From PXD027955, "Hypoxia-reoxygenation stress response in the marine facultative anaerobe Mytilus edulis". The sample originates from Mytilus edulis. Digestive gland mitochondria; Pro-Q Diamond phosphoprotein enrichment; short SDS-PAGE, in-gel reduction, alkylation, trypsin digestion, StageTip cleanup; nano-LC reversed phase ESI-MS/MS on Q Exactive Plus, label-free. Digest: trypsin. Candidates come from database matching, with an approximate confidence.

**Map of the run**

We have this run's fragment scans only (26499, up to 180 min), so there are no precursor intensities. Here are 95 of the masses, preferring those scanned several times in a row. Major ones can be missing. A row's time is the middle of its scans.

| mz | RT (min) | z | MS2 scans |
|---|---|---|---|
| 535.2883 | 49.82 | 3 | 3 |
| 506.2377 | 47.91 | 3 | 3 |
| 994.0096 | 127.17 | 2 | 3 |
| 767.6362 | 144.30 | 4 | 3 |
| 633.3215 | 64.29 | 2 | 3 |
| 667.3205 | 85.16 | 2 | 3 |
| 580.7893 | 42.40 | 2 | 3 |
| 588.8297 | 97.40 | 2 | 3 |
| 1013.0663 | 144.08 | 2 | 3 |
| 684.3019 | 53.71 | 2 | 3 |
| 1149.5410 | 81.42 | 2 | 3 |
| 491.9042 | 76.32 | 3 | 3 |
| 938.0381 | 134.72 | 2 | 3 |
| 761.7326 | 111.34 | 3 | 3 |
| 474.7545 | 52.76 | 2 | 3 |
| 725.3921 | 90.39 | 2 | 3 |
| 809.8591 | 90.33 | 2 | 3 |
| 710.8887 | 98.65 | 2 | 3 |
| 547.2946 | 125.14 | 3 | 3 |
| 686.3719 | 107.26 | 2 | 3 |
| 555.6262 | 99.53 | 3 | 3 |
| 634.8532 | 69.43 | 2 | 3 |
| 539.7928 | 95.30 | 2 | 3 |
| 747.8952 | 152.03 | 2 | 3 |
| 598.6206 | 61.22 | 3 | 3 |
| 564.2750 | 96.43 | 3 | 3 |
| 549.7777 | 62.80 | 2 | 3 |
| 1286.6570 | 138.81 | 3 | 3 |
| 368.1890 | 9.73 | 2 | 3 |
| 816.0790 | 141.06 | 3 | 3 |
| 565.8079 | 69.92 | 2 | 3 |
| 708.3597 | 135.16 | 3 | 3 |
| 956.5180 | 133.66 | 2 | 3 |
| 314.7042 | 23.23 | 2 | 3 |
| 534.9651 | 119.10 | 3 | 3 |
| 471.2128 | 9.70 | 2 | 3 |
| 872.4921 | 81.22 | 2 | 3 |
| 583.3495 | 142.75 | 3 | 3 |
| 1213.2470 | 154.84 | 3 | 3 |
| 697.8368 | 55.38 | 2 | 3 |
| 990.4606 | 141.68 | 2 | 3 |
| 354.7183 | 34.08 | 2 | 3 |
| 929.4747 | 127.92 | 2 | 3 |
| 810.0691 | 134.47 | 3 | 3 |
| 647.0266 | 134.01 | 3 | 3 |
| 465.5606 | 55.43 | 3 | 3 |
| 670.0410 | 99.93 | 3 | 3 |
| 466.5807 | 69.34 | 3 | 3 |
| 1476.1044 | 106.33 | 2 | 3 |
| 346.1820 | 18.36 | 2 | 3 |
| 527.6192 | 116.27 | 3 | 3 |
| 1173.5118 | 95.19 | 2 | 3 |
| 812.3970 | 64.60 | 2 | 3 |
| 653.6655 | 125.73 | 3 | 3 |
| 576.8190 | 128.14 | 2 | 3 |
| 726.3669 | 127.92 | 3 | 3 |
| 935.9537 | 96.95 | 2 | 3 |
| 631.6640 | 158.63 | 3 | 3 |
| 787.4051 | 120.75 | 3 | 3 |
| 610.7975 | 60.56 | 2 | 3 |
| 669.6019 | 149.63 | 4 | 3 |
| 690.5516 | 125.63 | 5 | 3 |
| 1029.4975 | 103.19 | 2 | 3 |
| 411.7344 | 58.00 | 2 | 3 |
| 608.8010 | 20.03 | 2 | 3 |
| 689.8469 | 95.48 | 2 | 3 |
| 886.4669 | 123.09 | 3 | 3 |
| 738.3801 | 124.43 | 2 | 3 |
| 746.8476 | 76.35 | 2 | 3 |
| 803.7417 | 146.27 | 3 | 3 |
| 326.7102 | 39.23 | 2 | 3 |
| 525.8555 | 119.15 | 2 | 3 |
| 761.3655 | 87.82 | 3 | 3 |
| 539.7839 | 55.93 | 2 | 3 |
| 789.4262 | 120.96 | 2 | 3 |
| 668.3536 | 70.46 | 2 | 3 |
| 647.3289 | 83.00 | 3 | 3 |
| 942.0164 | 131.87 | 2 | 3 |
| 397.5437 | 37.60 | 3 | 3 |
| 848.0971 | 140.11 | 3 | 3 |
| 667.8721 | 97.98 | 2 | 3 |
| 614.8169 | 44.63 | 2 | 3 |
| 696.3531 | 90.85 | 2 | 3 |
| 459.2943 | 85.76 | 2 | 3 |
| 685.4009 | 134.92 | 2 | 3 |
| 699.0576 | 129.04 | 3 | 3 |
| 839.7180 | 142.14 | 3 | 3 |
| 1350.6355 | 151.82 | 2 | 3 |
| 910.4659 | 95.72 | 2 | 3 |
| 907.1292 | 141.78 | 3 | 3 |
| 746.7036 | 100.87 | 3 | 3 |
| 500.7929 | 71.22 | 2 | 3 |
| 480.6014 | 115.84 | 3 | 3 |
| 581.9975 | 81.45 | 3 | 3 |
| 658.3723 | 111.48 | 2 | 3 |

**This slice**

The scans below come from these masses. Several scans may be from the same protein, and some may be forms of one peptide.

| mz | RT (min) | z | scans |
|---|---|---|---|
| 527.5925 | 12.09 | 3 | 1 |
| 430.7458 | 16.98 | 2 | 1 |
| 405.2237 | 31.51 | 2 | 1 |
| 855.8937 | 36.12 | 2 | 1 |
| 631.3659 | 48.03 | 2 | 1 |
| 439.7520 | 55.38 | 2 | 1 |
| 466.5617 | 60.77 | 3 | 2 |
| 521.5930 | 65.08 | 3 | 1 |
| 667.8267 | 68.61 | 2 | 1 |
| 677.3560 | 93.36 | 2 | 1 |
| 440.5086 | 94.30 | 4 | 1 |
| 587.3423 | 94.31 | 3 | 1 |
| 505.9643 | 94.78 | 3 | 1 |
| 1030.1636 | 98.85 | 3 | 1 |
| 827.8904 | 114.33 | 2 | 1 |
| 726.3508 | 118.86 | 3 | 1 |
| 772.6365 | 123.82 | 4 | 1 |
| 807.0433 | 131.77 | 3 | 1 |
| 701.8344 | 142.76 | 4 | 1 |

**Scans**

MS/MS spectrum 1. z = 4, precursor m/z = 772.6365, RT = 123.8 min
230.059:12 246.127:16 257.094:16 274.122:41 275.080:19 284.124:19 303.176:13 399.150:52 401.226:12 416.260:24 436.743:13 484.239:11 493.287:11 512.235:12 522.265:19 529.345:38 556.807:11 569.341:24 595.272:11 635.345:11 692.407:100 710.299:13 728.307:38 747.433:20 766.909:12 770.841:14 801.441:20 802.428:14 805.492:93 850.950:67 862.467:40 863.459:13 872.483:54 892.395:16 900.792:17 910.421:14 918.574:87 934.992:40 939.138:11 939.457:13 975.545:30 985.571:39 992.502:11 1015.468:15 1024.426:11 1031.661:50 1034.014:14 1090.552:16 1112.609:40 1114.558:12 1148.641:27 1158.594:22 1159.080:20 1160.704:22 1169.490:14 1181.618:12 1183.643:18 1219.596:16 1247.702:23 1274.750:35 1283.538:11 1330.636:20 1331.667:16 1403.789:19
Call: LC(+57.02)NPSTVHIC(+57.02)DGSDKENELLLYILQR
Estimated probability: 99%
Annotated peaks: y2 at 303.176 | y3 at 416.260 | y4 at 529.345 | y5 at 692.407 | y6 at 805.492 | y7 at 918.574 | y8 at 1031.661 | y9 at 1160.704 | y10 at 1274.750 | y11 at 1403.789 | y19++ at 1158.594 | y23+++ at 900.792 | b2 at 274.122 | b8-NH3 at 892.395 | a2 at 246.127 | int PSTVH at 522.265

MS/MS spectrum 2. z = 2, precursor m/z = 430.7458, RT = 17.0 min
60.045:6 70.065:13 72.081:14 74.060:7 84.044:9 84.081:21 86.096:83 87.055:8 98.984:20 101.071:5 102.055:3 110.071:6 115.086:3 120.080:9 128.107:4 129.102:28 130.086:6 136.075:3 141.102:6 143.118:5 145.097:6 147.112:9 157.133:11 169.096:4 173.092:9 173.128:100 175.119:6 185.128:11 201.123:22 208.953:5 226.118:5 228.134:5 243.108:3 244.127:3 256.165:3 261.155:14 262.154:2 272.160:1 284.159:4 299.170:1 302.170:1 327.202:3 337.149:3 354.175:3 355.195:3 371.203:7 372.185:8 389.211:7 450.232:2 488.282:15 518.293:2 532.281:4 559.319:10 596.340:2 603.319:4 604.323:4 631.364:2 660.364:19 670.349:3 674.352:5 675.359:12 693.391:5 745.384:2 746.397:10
Call: SLTAVQNK
Estimated probability: 99%
Annotated peaks: y1 at 147.112 | y2 at 261.155 | y3 at 389.211 | y4 at 488.282 | y5 at 559.319 | y6 at 660.364 | b2 at 201.123 | b3 at 302.170 | y1-H2O at 129.102 | y1-NH3 at 130.086 | y2-NH3 at 244.127 | y3-H2O at 371.203 | y3-NH3 at 372.185 | b3-H2O at 284.159 | b4-H2O at 355.195 | a1 at 60.045 | a2 at 173.128 | int TA-CO at 145.097 | int TA at 173.092 | int VQ at 228.134 | int QN at 243.108 | int TAV at 272.160 | int AVQ at 299.170 | V immonium at 72.081 | T immonium at 74.060 | Q-NH3 immonium at 84.044 | K-NH3 immonium at 84.081 | L/I immonium at 86.096 | N immonium at 87.055 | Q immonium at 101.071
Probable second peptide in the scan: IAAANGVSR (2+, m/z 429.74): y1 at 175.119 | b2 at 185.128 | b3 at 256.165 | b4 at 327.202 | y5 at 532.281 | y6 at 603.319 | y7 at 674.352

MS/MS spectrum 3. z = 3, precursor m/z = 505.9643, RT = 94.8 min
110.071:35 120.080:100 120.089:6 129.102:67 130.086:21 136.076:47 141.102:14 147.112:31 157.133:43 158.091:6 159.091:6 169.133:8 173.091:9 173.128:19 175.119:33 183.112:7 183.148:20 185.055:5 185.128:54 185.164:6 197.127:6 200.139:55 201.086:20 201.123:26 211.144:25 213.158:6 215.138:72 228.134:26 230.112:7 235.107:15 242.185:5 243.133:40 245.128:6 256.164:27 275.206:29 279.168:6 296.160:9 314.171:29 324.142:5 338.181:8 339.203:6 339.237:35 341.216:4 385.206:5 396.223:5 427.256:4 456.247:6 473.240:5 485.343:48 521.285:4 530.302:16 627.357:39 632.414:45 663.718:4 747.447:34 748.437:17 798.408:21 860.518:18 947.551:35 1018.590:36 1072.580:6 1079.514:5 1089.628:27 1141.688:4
Call: IEALAASIDFPLKK
Estimated probability: 99%
Annotated peaks: y1 at 147.112 | y2 at 275.206 | y4 at 485.343 | y5 at 632.414 | y6 at 747.447 | y7 at 860.518 | y8 at 947.551 | y9 at 1018.590 | y10 at 1089.628 | b2 at 243.133 | b3 at 314.171 | b4 at 427.256 | y1-H2O at 129.102 | y1-NH3 at 130.086 | b3-H2O at 296.160 | a2 at 215.138 | int AL-CO at 157.133 | int EA-CO at 173.091 | int SI-CO at 173.128 | int SI-H2O at 183.112 | int PL-CO at 183.148 | int AL at 185.128 | int EA at 201.086 | int SI at 201.123 | int PL at 211.144 | int AAS at 230.112 | int LK at 242.185 | int FP at 245.128 | int ALA at 256.164 | int PLK at 339.237 | int EALA at 385.206 | int IDFP at 473.240 | F immonium at 120.080

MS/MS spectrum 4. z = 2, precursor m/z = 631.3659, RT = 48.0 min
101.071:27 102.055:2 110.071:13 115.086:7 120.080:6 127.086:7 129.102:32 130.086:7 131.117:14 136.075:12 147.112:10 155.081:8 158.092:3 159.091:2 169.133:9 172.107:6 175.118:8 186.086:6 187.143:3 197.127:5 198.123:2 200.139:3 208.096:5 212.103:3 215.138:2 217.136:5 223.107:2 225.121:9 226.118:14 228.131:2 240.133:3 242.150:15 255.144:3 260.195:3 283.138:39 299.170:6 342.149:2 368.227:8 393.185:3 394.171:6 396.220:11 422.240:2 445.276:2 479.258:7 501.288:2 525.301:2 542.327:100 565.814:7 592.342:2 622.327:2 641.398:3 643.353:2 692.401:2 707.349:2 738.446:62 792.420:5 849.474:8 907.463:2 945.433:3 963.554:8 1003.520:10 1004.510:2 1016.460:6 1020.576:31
Call: IQGPQPVPGQIK
Estimated probability: 99%
Annotated peaks: y1 at 147.112 | y2 at 260.195 | y4 at 445.276 | y5 at 542.327 | y6 at 641.398 | y7 at 738.446 | y9 at 963.554 | y10 at 1020.576 | b2 at 242.150 | b3 at 299.170 | b4 at 396.220 | y1-H2O at 129.102 | y1-NH3 at 130.086 | y5-NH3 at 525.301 | y8-NH3 at 849.474 | b2-NH3 at 225.121 | a4 at 368.227 | int GP-CO at 127.086 | int GP at 155.081 | int QG-CO at 158.092 | int PV-CO at 169.133 | int QG at 186.086 | int PV at 197.127 | int PQ-CO at 198.123 | int PQ at 226.118 | int QGP at 283.138 | int PQPV at 422.240 | int PVPGQ at 479.258 | int PVPGQI at 592.342 | Q immonium at 101.071

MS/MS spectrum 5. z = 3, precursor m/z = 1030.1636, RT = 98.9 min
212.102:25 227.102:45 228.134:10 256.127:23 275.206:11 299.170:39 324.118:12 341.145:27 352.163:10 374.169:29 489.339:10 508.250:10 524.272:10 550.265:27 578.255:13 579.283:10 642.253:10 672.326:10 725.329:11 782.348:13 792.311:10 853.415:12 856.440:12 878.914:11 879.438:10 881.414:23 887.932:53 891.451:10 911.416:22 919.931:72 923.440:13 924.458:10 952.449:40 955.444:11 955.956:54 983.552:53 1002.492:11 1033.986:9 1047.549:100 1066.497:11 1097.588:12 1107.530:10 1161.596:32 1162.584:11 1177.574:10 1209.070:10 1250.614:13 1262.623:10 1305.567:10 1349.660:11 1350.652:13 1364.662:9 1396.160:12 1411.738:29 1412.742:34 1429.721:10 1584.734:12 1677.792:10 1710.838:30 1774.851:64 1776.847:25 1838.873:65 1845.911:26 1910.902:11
Call: AINPEFGFFGVAPGTSM(+15.99)STNPNAM(+15.99)ETIKK
Estimated probability: 90%
Annotated peaks: y2 at 275.206 | y4 at 489.339 | y9 at 1047.549 | y9++ at 524.272 | y10 at 1161.596 | y11 at 1262.623 | y12 at 1349.660 | y17 at 1838.873 | y17++ at 919.931 | y18++ at 955.444 | y23++ at 1209.070 | b3 at 299.170 | b6 at 672.326 | b12 at 1250.614 | y9-CH4SO at 983.552 | y10-CH4SO at 1097.588 | y16-CH4SO at 1677.792 | y17-CH4SO at 1774.851 | y17-CH4SO++ at 887.932 | y17-NH3++ at 911.416 | b5-NH3 at 508.250 | int GVA at 228.134 | int PGT at 256.127 | int NPE at 341.145 | int FGF at 352.163 | int PEF at 374.169 | int PEFGF at 578.255 | int PEFGFF at 725.329 | y12 iso1 at 1350.652

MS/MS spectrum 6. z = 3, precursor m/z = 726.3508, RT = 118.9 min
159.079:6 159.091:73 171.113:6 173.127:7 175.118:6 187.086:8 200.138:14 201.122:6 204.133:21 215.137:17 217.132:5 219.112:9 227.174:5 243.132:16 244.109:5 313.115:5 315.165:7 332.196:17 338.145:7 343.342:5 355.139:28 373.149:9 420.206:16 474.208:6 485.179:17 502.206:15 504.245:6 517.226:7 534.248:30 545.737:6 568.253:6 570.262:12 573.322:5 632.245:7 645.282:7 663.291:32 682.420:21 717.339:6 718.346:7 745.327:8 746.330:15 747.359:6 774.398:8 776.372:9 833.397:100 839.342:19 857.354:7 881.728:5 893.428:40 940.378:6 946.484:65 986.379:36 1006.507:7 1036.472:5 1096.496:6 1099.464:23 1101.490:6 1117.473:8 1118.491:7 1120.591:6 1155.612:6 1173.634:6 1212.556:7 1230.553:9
Call: EGWFAEHM(+15.99)LILGLENSEGK isolated at M+1
Estimated probability: 99%
Annotated peaks: y2 at 204.133 | y4 at 420.206 | y5 at 534.248 | y6 at 663.291 | y7 at 776.372 | y8 at 833.397 | y9 at 946.484 | b3 at 373.149 | b7 at 857.354 | b9 at 1117.473 | b10 at 1230.553 | y3-H2O at 315.165 | y5-NH3 at 517.226 | y6-H2O at 645.282 | y11-NH3 at 1155.612 | b3-H2O at 355.139 | b4-H2O at 502.206 | b7-H2O at 839.342 | b8-H2O at 986.379 | b9-H2O at 1099.464 | int LG at 171.113 | int LE-CO at 215.137 | int FA at 219.112 | int LI at 227.174 | int LE at 243.132 | int GW at 244.109 | int AEH at 338.145 | int AEHM(+15.99) at 485.179 | W immonium at 159.091

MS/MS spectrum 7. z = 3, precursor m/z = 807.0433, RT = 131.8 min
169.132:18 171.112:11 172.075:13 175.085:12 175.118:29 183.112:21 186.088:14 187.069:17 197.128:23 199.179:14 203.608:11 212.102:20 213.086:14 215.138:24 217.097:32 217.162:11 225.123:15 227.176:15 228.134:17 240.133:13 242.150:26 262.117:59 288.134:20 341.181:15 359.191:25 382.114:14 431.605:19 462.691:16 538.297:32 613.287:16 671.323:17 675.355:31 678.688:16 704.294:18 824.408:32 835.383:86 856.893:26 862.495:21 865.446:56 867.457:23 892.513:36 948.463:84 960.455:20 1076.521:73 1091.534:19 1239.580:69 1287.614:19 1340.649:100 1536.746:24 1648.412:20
Call: none found

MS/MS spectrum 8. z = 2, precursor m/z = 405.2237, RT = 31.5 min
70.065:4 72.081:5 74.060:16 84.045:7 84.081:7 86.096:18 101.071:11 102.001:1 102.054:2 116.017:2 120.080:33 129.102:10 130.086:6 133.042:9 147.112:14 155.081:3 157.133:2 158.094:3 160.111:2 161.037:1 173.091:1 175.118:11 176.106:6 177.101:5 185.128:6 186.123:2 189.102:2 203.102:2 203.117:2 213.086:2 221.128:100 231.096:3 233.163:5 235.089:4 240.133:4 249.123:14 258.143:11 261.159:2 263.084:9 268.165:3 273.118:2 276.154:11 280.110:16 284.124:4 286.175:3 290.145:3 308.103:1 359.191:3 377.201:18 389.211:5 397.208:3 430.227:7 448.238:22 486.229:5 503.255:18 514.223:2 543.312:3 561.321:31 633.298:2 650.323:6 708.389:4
Call: TFIATEK
Estimated probability: 99%
Annotated peaks: y1 at 147.112 | y2 at 276.154 | y3 at 377.201 | y4 at 448.238 | y5 at 561.321 | y6 at 708.389 | b2 at 249.123 | y1-H2O at 129.102 | y1-NH3 at 130.086 | y2-H2O at 258.143 | y3-H2O at 359.191 | y4-H2O at 430.227 | y5-H2O at 543.312 | a1 at 74.060 | a2 at 221.128 | int AT-H2O at 155.081 | int IA-CO at 157.133 | int AT at 173.091 | int IA at 185.128 | int TE-CO at 203.102 | int TE-H2O at 213.086 | int TE at 231.096 | int FI-CO at 233.163 | int FI at 261.159 | int IAT-H2O at 268.165 | int IAT at 286.175 | E-H2O immonium at 84.045 | K-NH3 immonium at 84.081 | L/I immonium at 86.096 | E immonium at 102.054 | F immonium at 120.080

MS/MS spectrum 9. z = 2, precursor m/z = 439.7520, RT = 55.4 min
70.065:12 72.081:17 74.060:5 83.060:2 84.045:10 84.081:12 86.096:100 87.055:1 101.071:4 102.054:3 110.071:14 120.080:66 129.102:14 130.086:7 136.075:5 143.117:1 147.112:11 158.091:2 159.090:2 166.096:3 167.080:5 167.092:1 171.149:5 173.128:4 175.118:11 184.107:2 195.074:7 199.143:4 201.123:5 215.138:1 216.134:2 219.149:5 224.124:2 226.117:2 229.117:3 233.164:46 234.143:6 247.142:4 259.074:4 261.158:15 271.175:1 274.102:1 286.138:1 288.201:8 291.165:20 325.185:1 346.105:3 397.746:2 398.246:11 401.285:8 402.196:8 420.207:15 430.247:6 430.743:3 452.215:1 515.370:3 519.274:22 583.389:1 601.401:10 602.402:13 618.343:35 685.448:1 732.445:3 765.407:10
Call: LFVVEGSK
Estimated probability: 99%
Annotated peaks: y1 at 147.112 | y2 at 234.143 | y3 at 291.165 | y4 at 420.207 | y5 at 519.274 | y6 at 618.343 | y7 at 765.407 | b2 at 261.158 | y1-H2O at 129.102 | y1-NH3 at 130.086 | y2-H2O at 216.134 | y4-H2O at 402.196 | a2 at 233.164 | precursor-H2O++ at 430.743 | int VV-CO at 171.149 | int VV at 199.143 | int VE-CO at 201.123 | int FV-CO at 219.149 | int VE at 229.117 | int FV at 247.142 | int EGS at 274.102 | int VEG at 286.138 | V immonium at 72.081 | E-H2O immonium at 84.045 | K-NH3 immonium at 84.081 | L/I immonium at 86.096 | E immonium at 102.054 | F immonium at 120.080

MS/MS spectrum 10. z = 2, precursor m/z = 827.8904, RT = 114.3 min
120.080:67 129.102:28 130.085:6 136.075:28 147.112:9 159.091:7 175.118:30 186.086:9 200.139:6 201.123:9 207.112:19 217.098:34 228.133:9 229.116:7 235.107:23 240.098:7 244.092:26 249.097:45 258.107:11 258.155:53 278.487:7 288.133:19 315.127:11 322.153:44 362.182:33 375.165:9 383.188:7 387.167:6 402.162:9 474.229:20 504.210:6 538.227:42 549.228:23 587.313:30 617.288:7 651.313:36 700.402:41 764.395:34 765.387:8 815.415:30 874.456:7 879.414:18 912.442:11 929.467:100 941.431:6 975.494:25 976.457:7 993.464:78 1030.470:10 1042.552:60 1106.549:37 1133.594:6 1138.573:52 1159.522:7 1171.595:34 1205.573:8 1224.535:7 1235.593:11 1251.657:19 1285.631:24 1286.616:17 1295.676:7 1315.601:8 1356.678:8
Call: FSANEINDLLTDM(+15.99)R
Estimated probability: 99%
Annotated peaks: y1 at 175.118 | y2 at 322.153 | y4 at 538.227 | y5 at 651.313 | y6 at 764.395 | y7 at 879.414 | y8 at 993.464 | y9 at 1106.549 | y10 at 1235.593 | b2 at 235.107 | b5 at 549.228 | y2-CH4SO at 258.155 | y4-CH4SO at 474.229 | y5-CH4SO at 587.313 | y6-CH4SO at 700.402 | y8-CH4SO at 929.467 | y9-CH4SO at 1042.552 | y10-CH4SO at 1171.595 | y11-CH4SO at 1285.631 | y12-CH4SO at 1356.678 | b2-H2O at 217.098 | b3-H2O at 288.133 | b12-H2O at 1315.601 | a2 at 207.112 | int ANE at 315.127 | int SANE at 402.162 | F immonium at 120.080

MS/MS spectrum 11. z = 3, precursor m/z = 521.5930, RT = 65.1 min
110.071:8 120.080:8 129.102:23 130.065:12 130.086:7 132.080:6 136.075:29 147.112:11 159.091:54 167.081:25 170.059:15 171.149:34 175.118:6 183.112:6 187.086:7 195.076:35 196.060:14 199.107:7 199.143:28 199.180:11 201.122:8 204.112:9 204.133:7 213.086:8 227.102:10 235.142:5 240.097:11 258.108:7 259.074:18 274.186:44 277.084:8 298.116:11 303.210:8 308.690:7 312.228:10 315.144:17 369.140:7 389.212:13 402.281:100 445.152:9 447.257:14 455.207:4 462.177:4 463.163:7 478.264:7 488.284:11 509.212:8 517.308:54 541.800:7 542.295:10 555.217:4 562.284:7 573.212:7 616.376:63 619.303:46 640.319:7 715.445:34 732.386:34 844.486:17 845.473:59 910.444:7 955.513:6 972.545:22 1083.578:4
Call: EM(+15.99)WQQEVVDVRK
Estimated probability: 99%
Annotated peaks: y1 at 147.112 | y2 at 303.210 | y3 at 402.281 | y4 at 517.308 | y5 at 616.376 | y5++ at 308.690 | y6 at 715.445 | y7 at 844.486 | y8 at 972.545 | b2 at 277.084 | b3 at 463.163 | y1-H2O at 129.102 | y1-NH3 at 130.086 | y8-NH3 at 955.513 | y8-NH3++ at 478.264 | y9-NH3 at 1083.578 | y9-H2O++ at 541.800 | y9-NH3++ at 542.295 | b2-CH4SO at 213.086 | b2-H2O at 259.074 | b3-H2O at 445.152 | b4-H2O at 573.212 | int QE-H2O at 240.097 | int QE at 258.108 | int WQ at 315.144 | int M(+15.99)WQ at 462.177 | W immonium at 159.091
Probable second peptide in the scan: VVLIGDSGVGK (2+, m/z 522.31): b2 at 199.143 | y2 at 204.133 | b3 at 312.228 | y5 at 447.257 | y6 at 562.284 | y7 at 619.303 | y8 at 732.386 | y9 at 845.473

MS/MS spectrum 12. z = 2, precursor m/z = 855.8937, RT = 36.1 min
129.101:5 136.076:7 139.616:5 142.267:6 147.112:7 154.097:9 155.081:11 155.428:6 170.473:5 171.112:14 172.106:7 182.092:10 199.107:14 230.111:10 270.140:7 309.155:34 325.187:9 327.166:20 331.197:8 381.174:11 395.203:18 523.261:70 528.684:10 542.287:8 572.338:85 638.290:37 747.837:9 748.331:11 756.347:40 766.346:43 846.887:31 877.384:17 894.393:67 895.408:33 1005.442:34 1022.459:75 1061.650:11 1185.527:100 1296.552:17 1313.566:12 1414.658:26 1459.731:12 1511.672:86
Call: unidentified

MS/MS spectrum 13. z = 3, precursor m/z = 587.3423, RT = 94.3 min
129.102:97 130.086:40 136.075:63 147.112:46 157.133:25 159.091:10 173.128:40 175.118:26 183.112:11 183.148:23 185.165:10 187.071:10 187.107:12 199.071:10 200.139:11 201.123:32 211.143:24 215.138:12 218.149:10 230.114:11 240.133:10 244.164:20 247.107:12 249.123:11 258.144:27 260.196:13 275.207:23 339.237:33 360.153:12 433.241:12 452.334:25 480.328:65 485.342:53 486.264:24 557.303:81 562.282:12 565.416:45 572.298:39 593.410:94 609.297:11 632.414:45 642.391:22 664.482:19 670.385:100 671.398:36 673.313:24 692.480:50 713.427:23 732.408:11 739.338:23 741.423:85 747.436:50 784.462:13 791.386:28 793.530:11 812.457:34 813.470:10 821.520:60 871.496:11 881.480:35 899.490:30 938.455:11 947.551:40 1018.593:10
Call: SRIEALAASIDFPLKK isolated at M+1
Estimated probability: 99%
Annotated peaks: y1 at 147.112 | y2 at 275.207 | y4 at 485.342 | y5 at 632.414 | y6 at 747.436 | y8 at 947.551 | y9 at 1018.593 | b4 at 486.264 | b5 at 557.303 | b6 at 670.385 | b7 at 741.423 | b8 at 812.457 | b9 at 899.490 | y1-H2O at 129.102 | y1-NH3 at 130.086 | b9-H2O at 881.480 | a6 at 642.391 | a7 at 713.427 | a8 at 784.462 | a9 at 871.496 | int AAS at 230.114 | int PLK at 339.237 | int DFP at 360.153

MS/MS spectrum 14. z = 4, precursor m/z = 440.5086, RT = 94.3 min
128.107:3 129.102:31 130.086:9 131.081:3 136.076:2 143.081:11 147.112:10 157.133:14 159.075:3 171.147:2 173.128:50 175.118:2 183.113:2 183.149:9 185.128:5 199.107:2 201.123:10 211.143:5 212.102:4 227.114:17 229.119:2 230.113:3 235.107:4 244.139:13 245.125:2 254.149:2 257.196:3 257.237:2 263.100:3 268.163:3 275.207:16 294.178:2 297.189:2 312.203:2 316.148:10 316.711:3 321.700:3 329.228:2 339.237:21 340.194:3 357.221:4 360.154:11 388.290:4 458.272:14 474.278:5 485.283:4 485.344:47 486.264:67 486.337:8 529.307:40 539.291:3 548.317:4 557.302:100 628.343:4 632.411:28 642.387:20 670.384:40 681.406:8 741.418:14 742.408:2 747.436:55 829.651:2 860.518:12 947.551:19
Compared with scan 3, this peptide measures about 243.13 Da heavier. The peaks in common include scan 3's y1, y2, y4, y5, y6, y7 and y8. Moved by the same mass: that scan's b2 to 486.264 (b4 here), b3 to 557.302 (b5 here), b4 to 670.384 (b6 here).
Call: SRIEALAASIDFPLKK
Estimated probability: 99%
Annotated peaks: y1 at 147.112 | y2 at 275.207 | y3 at 388.290 | y4 at 485.344 | y5 at 632.411 | y5++ at 316.711 | y6 at 747.436 | y7 at 860.518 | y8 at 947.551 | y8++ at 474.278 | b2 at 244.139 | b3 at 357.221 | b4 at 486.264 | b5 at 557.302 | b6 at 670.384 | b7 at 741.418 | y1-H2O at 129.102 | y1-NH3 at 130.086 | y2-H2O at 257.196 | b2-NH3 at 227.114 | b3-NH3 at 340.194 | b5-H2O at 539.291 | a3 at 329.228 | a4 at 458.272 | a5 at 529.307 | a6 at 642.387 | int AS-CO at 131.081 | int AA at 143.081 | int AL-CO at 157.133 | int AS at 159.075 | int SI-CO at 173.128 | int SI-H2O at 183.113 | int PL-CO at 183.149 | int AL at 185.128 | int SI at 201.123 | int PL at 211.143 | int AAS-H2O at 212.102 | int ID at 229.119 | int AAS at 230.113 | int DF-CO at 235.107 | int FP at 245.125 | int DF at 263.100 | int SID at 316.148 | int PLK at 339.237 | int DFP at 360.154

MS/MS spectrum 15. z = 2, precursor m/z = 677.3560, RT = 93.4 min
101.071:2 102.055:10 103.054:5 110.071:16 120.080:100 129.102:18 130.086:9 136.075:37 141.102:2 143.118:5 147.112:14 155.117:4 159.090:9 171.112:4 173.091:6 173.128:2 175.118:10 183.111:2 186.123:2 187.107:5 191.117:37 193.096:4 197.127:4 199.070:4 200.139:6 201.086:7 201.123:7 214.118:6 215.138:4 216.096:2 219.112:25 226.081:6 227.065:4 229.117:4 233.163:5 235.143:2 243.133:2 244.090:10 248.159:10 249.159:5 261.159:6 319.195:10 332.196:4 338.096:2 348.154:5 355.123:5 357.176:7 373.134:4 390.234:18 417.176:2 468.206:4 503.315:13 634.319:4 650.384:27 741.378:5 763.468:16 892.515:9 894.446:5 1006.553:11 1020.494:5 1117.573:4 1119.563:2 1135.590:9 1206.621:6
Call: FAENEIFIAATK
Estimated probability: 99%
Annotated peaks: y1 at 147.112 | y2 at 248.159 | y3 at 319.195 | y4 at 390.234 | y5 at 503.315 | y6 at 650.384 | y7 at 763.468 | y8 at 892.515 | y9 at 1006.553 | y10 at 1135.590 | y11 at 1206.621 | b2 at 219.112 | b3 at 348.154 | y1-H2O at 129.102 | y1-NH3 at 130.086 | a2 at 191.117 | int AT at 173.091 | int AE at 201.086 | int EI-CO at 215.138 | int EN-CO at 216.096 | int EN-H2O at 226.081 | int IF-CO at 233.163 | int EI at 243.133 | int EN at 244.090 | int IF at 261.159 | int FIA at 332.196 | int ENE-H2O at 355.123 | int NEI at 357.176 | int ENE at 373.134 | E immonium at 102.055 | F immonium at 120.080

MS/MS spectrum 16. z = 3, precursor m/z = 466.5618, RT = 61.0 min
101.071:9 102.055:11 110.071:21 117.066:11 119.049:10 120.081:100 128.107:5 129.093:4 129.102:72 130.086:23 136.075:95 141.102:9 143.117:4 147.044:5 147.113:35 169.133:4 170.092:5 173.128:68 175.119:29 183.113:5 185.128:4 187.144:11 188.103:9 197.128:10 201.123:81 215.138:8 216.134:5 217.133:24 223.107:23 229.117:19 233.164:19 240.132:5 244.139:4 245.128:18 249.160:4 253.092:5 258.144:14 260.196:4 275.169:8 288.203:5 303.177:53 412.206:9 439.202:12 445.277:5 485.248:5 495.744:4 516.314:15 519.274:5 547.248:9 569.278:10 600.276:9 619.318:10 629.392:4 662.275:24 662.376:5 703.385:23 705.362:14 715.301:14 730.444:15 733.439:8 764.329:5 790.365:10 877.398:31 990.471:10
Call: YPFLSKDEDQR
Estimated probability: 99%
Annotated peaks: y1 at 175.119 | y2 at 303.177 | y4 at 547.248 | y5 at 662.275 | y6 at 790.365 | y7 at 877.398 | y7++ at 439.202 | y8++ at 495.744 | y9++ at 569.278 | y10+++ at 412.206 | Q immonium at 101.071 | E immonium at 102.055 | F immonium at 120.081 | Y immonium at 136.075

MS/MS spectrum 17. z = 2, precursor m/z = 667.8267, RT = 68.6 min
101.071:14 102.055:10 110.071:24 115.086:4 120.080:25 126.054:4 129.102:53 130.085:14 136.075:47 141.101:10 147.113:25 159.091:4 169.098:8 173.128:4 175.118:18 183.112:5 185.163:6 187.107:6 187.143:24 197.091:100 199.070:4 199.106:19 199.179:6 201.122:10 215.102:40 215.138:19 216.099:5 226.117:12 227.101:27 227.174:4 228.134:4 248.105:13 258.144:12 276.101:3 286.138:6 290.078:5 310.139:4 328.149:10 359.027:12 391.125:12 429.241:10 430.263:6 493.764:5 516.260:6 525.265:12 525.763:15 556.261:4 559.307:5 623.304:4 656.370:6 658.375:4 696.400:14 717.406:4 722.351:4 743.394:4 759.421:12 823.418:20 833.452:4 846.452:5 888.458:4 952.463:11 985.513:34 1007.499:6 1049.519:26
Call: (+42.01)-TAAPETVEM(+15.99)TVK
Estimated probability: 99%
Annotated peaks: y1 at 147.113 | y5 at 623.304 | y7 at 823.418 | y8 at 952.463 | y9 at 1049.519 | y9++ at 525.265 | b2 at 215.102 | b3 at 286.138 | y1-H2O at 129.102 | y1-NH3 at 130.085 | y4-CH4SO at 430.263 | y5-CH4SO at 559.307 | y6-CH4SO at 658.375 | y7-CH4SO at 759.421 | y8-CH4SO at 888.458 | y9-CH4SO at 985.513 | y9-H2O++ at 516.260 | b2-H2O at 197.091 | a2 at 187.107 | a3 at 258.144 | int PET-H2O at 310.139 | int PET at 328.149 | int PETVE at 556.261 | E immonium at 102.055 | y9++ iso1 at 525.763

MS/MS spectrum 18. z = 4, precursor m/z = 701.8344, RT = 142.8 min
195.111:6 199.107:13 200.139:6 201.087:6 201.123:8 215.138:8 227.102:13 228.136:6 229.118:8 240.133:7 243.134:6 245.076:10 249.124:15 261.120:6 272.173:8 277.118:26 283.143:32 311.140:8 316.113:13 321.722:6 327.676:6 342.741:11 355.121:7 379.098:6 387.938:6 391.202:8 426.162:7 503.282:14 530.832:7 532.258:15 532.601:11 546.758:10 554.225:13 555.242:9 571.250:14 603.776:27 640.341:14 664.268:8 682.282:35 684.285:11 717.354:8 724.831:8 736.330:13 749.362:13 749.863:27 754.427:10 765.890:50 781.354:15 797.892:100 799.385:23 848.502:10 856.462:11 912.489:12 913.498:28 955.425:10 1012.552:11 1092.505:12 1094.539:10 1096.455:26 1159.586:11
Call: YFDQQVAEDLPPEIM(+15.99)EELHNLEK isolated at M+1
Estimated probability: 90%
Annotated peaks: y4 at 503.282 | y5 at 640.341 | y12++ at 749.362 | y13++ at 797.892 | y13+++ at 532.258 | b2 at 311.140 | b3 at 426.162 | b4 at 554.225 | b5 at 682.282 | b6 at 781.354 | b9 at 1096.455 | y9-CH4SO at 1094.539 | y13-CH4SO++ at 765.890 | b5-H2O at 664.268 | a2 at 283.143 | int AED at 316.113 | y12++ iso1 at 749.863

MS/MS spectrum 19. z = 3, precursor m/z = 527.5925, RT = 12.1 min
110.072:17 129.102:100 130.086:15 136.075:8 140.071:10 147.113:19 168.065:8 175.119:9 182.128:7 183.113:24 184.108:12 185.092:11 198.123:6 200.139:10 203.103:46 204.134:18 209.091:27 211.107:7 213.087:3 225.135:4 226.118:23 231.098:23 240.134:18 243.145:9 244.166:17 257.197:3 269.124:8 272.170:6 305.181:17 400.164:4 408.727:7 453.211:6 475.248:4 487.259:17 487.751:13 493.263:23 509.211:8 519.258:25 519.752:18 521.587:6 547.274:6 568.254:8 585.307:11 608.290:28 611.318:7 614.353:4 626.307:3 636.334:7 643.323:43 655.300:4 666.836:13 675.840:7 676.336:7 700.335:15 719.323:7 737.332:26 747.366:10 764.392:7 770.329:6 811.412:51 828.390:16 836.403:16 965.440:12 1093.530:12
Call: TEEKKEVEDSTTGK
Estimated probability: 99%
Annotated peaks: y1 at 147.113 | y2 at 204.134 | y3 at 305.181 | y5 at 493.263 | y6 at 608.290 | y7 at 737.332 | y8 at 836.403 | y9 at 965.440 | y10 at 1093.530 | y10++ at 547.274 | y11++ at 611.318 | y12++ at 675.840 | b2 at 231.098 | y1-H2O at 129.102 | y1-NH3 at 130.086 | y5-H2O at 475.248 | y7-H2O at 719.323 | y12-H2O++ at 666.836 | b2-H2O at 213.087 | a2 at 203.103 | precursor-H2O+++ at 521.587 | y12++ iso1 at 676.336

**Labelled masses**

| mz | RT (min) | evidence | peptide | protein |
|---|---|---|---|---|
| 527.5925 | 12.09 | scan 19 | TEEKKEVEDSTTGK | CAAX prenyl protease (A0A8S3TYI6) |
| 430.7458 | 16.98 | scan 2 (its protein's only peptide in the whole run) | SLTAVQNK | TSPAN13_31 (A0A8S3RJ06) (rests on one peptide) |
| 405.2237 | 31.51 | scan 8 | TFIATEK | phosphoenolpyruvate carboxykinase (GTP) (A0A8S3VAP4) |
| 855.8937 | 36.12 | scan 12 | no label | - |
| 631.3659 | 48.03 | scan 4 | IQGPQPVPGQIK | Mitochondrial 2-oxodicarboxylate carrier (A0A8S3SRH6) |
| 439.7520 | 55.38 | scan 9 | LFVVEGSK | CAAX prenyl protease (A0A8S3TYI6) |
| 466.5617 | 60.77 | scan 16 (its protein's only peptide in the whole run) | YPFLSKDEDQR | Uncharacterized protein (A0A8S3USZ6) (rests on one peptide) |
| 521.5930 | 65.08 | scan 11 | EM(+15.99)WQQEVVDVRK | phosphoenolpyruvate carboxykinase (GTP) (A0A8S3VAP4) |
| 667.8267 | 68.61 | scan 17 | (+42.01)-TAAPETVEM(+15.99)TVK | Mitochondrial 2-oxodicarboxylate carrier (A0A8S3SRH6) |
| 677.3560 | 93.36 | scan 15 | FAENEIFIAATK | Cytochrome P450 (A0A8S3VK68) |
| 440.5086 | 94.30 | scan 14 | SRIEALAASIDFPLKK | CAAX prenyl protease (A0A8S3TYI6) |
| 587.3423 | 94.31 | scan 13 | SRIEALAASIDFPLKK isolated at M+1 | CAAX prenyl protease (A0A8S3TYI6) |
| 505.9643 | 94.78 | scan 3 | IEALAASIDFPLKK | CAAX prenyl protease (A0A8S3TYI6) |
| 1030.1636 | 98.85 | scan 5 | AINPEFGFFGVAPGTSM(+15.99)STNPNAM(+15.99)ETIKK | phosphoenolpyruvate carboxykinase (GTP) (A0A8S3VAP4) |
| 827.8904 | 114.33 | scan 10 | FSANEINDLLTDM(+15.99)R | Cytochrome P450 (A0A8S3VK68) |
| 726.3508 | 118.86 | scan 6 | EGWFAEHM(+15.99)LILGLENSEGK isolated at M+1 | phosphoenolpyruvate carboxykinase (GTP) (A0A8S3VAP4) |
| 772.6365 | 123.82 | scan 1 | LC(+57.02)NPSTVHIC(+57.02)DGSDKENELLLYILQR | phosphoenolpyruvate carboxykinase (GTP) (A0A8S3VAP4) |
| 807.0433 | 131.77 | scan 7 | no label | - |
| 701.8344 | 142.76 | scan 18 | YFDQQVAEDLPPEIM(+15.99)EELHNLEK isolated at M+1 | phosphoenolpyruvate carboxykinase (GTP) (A0A8S3VAP4) |

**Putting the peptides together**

- Scans 1, 5, 6, 8, 11 and 18: 6 peptides of phosphoenolpyruvate carboxykinase (GTP) (MEDL_62346, A0A8S3VAP4). These scans cover residues 70-95, 125-131, 292-310, 359-387 and 619-653 of its 659 residues.
- Scans 3, 9, 13, 14 and 19: 4 peptides of CAAX prenyl protease (MEDL_49156, A0A8S3TYI6). These scans cover residues 225-248 and 302-315 of its 477 residues.
- Scans 4 and 17: 2 peptides of Mitochondrial 2-oxodicarboxylate carrier (MEDL_34086, A0A8S3SRH6). These scans cover residues 2-13 and 189-200 of its 253 residues.
- Scans 10 and 15: 2 peptides of Cytochrome P450 (MEDL_65489, A0A8S3VK68). These scans cover residues 74-87 and 428-439 of its 477 residues.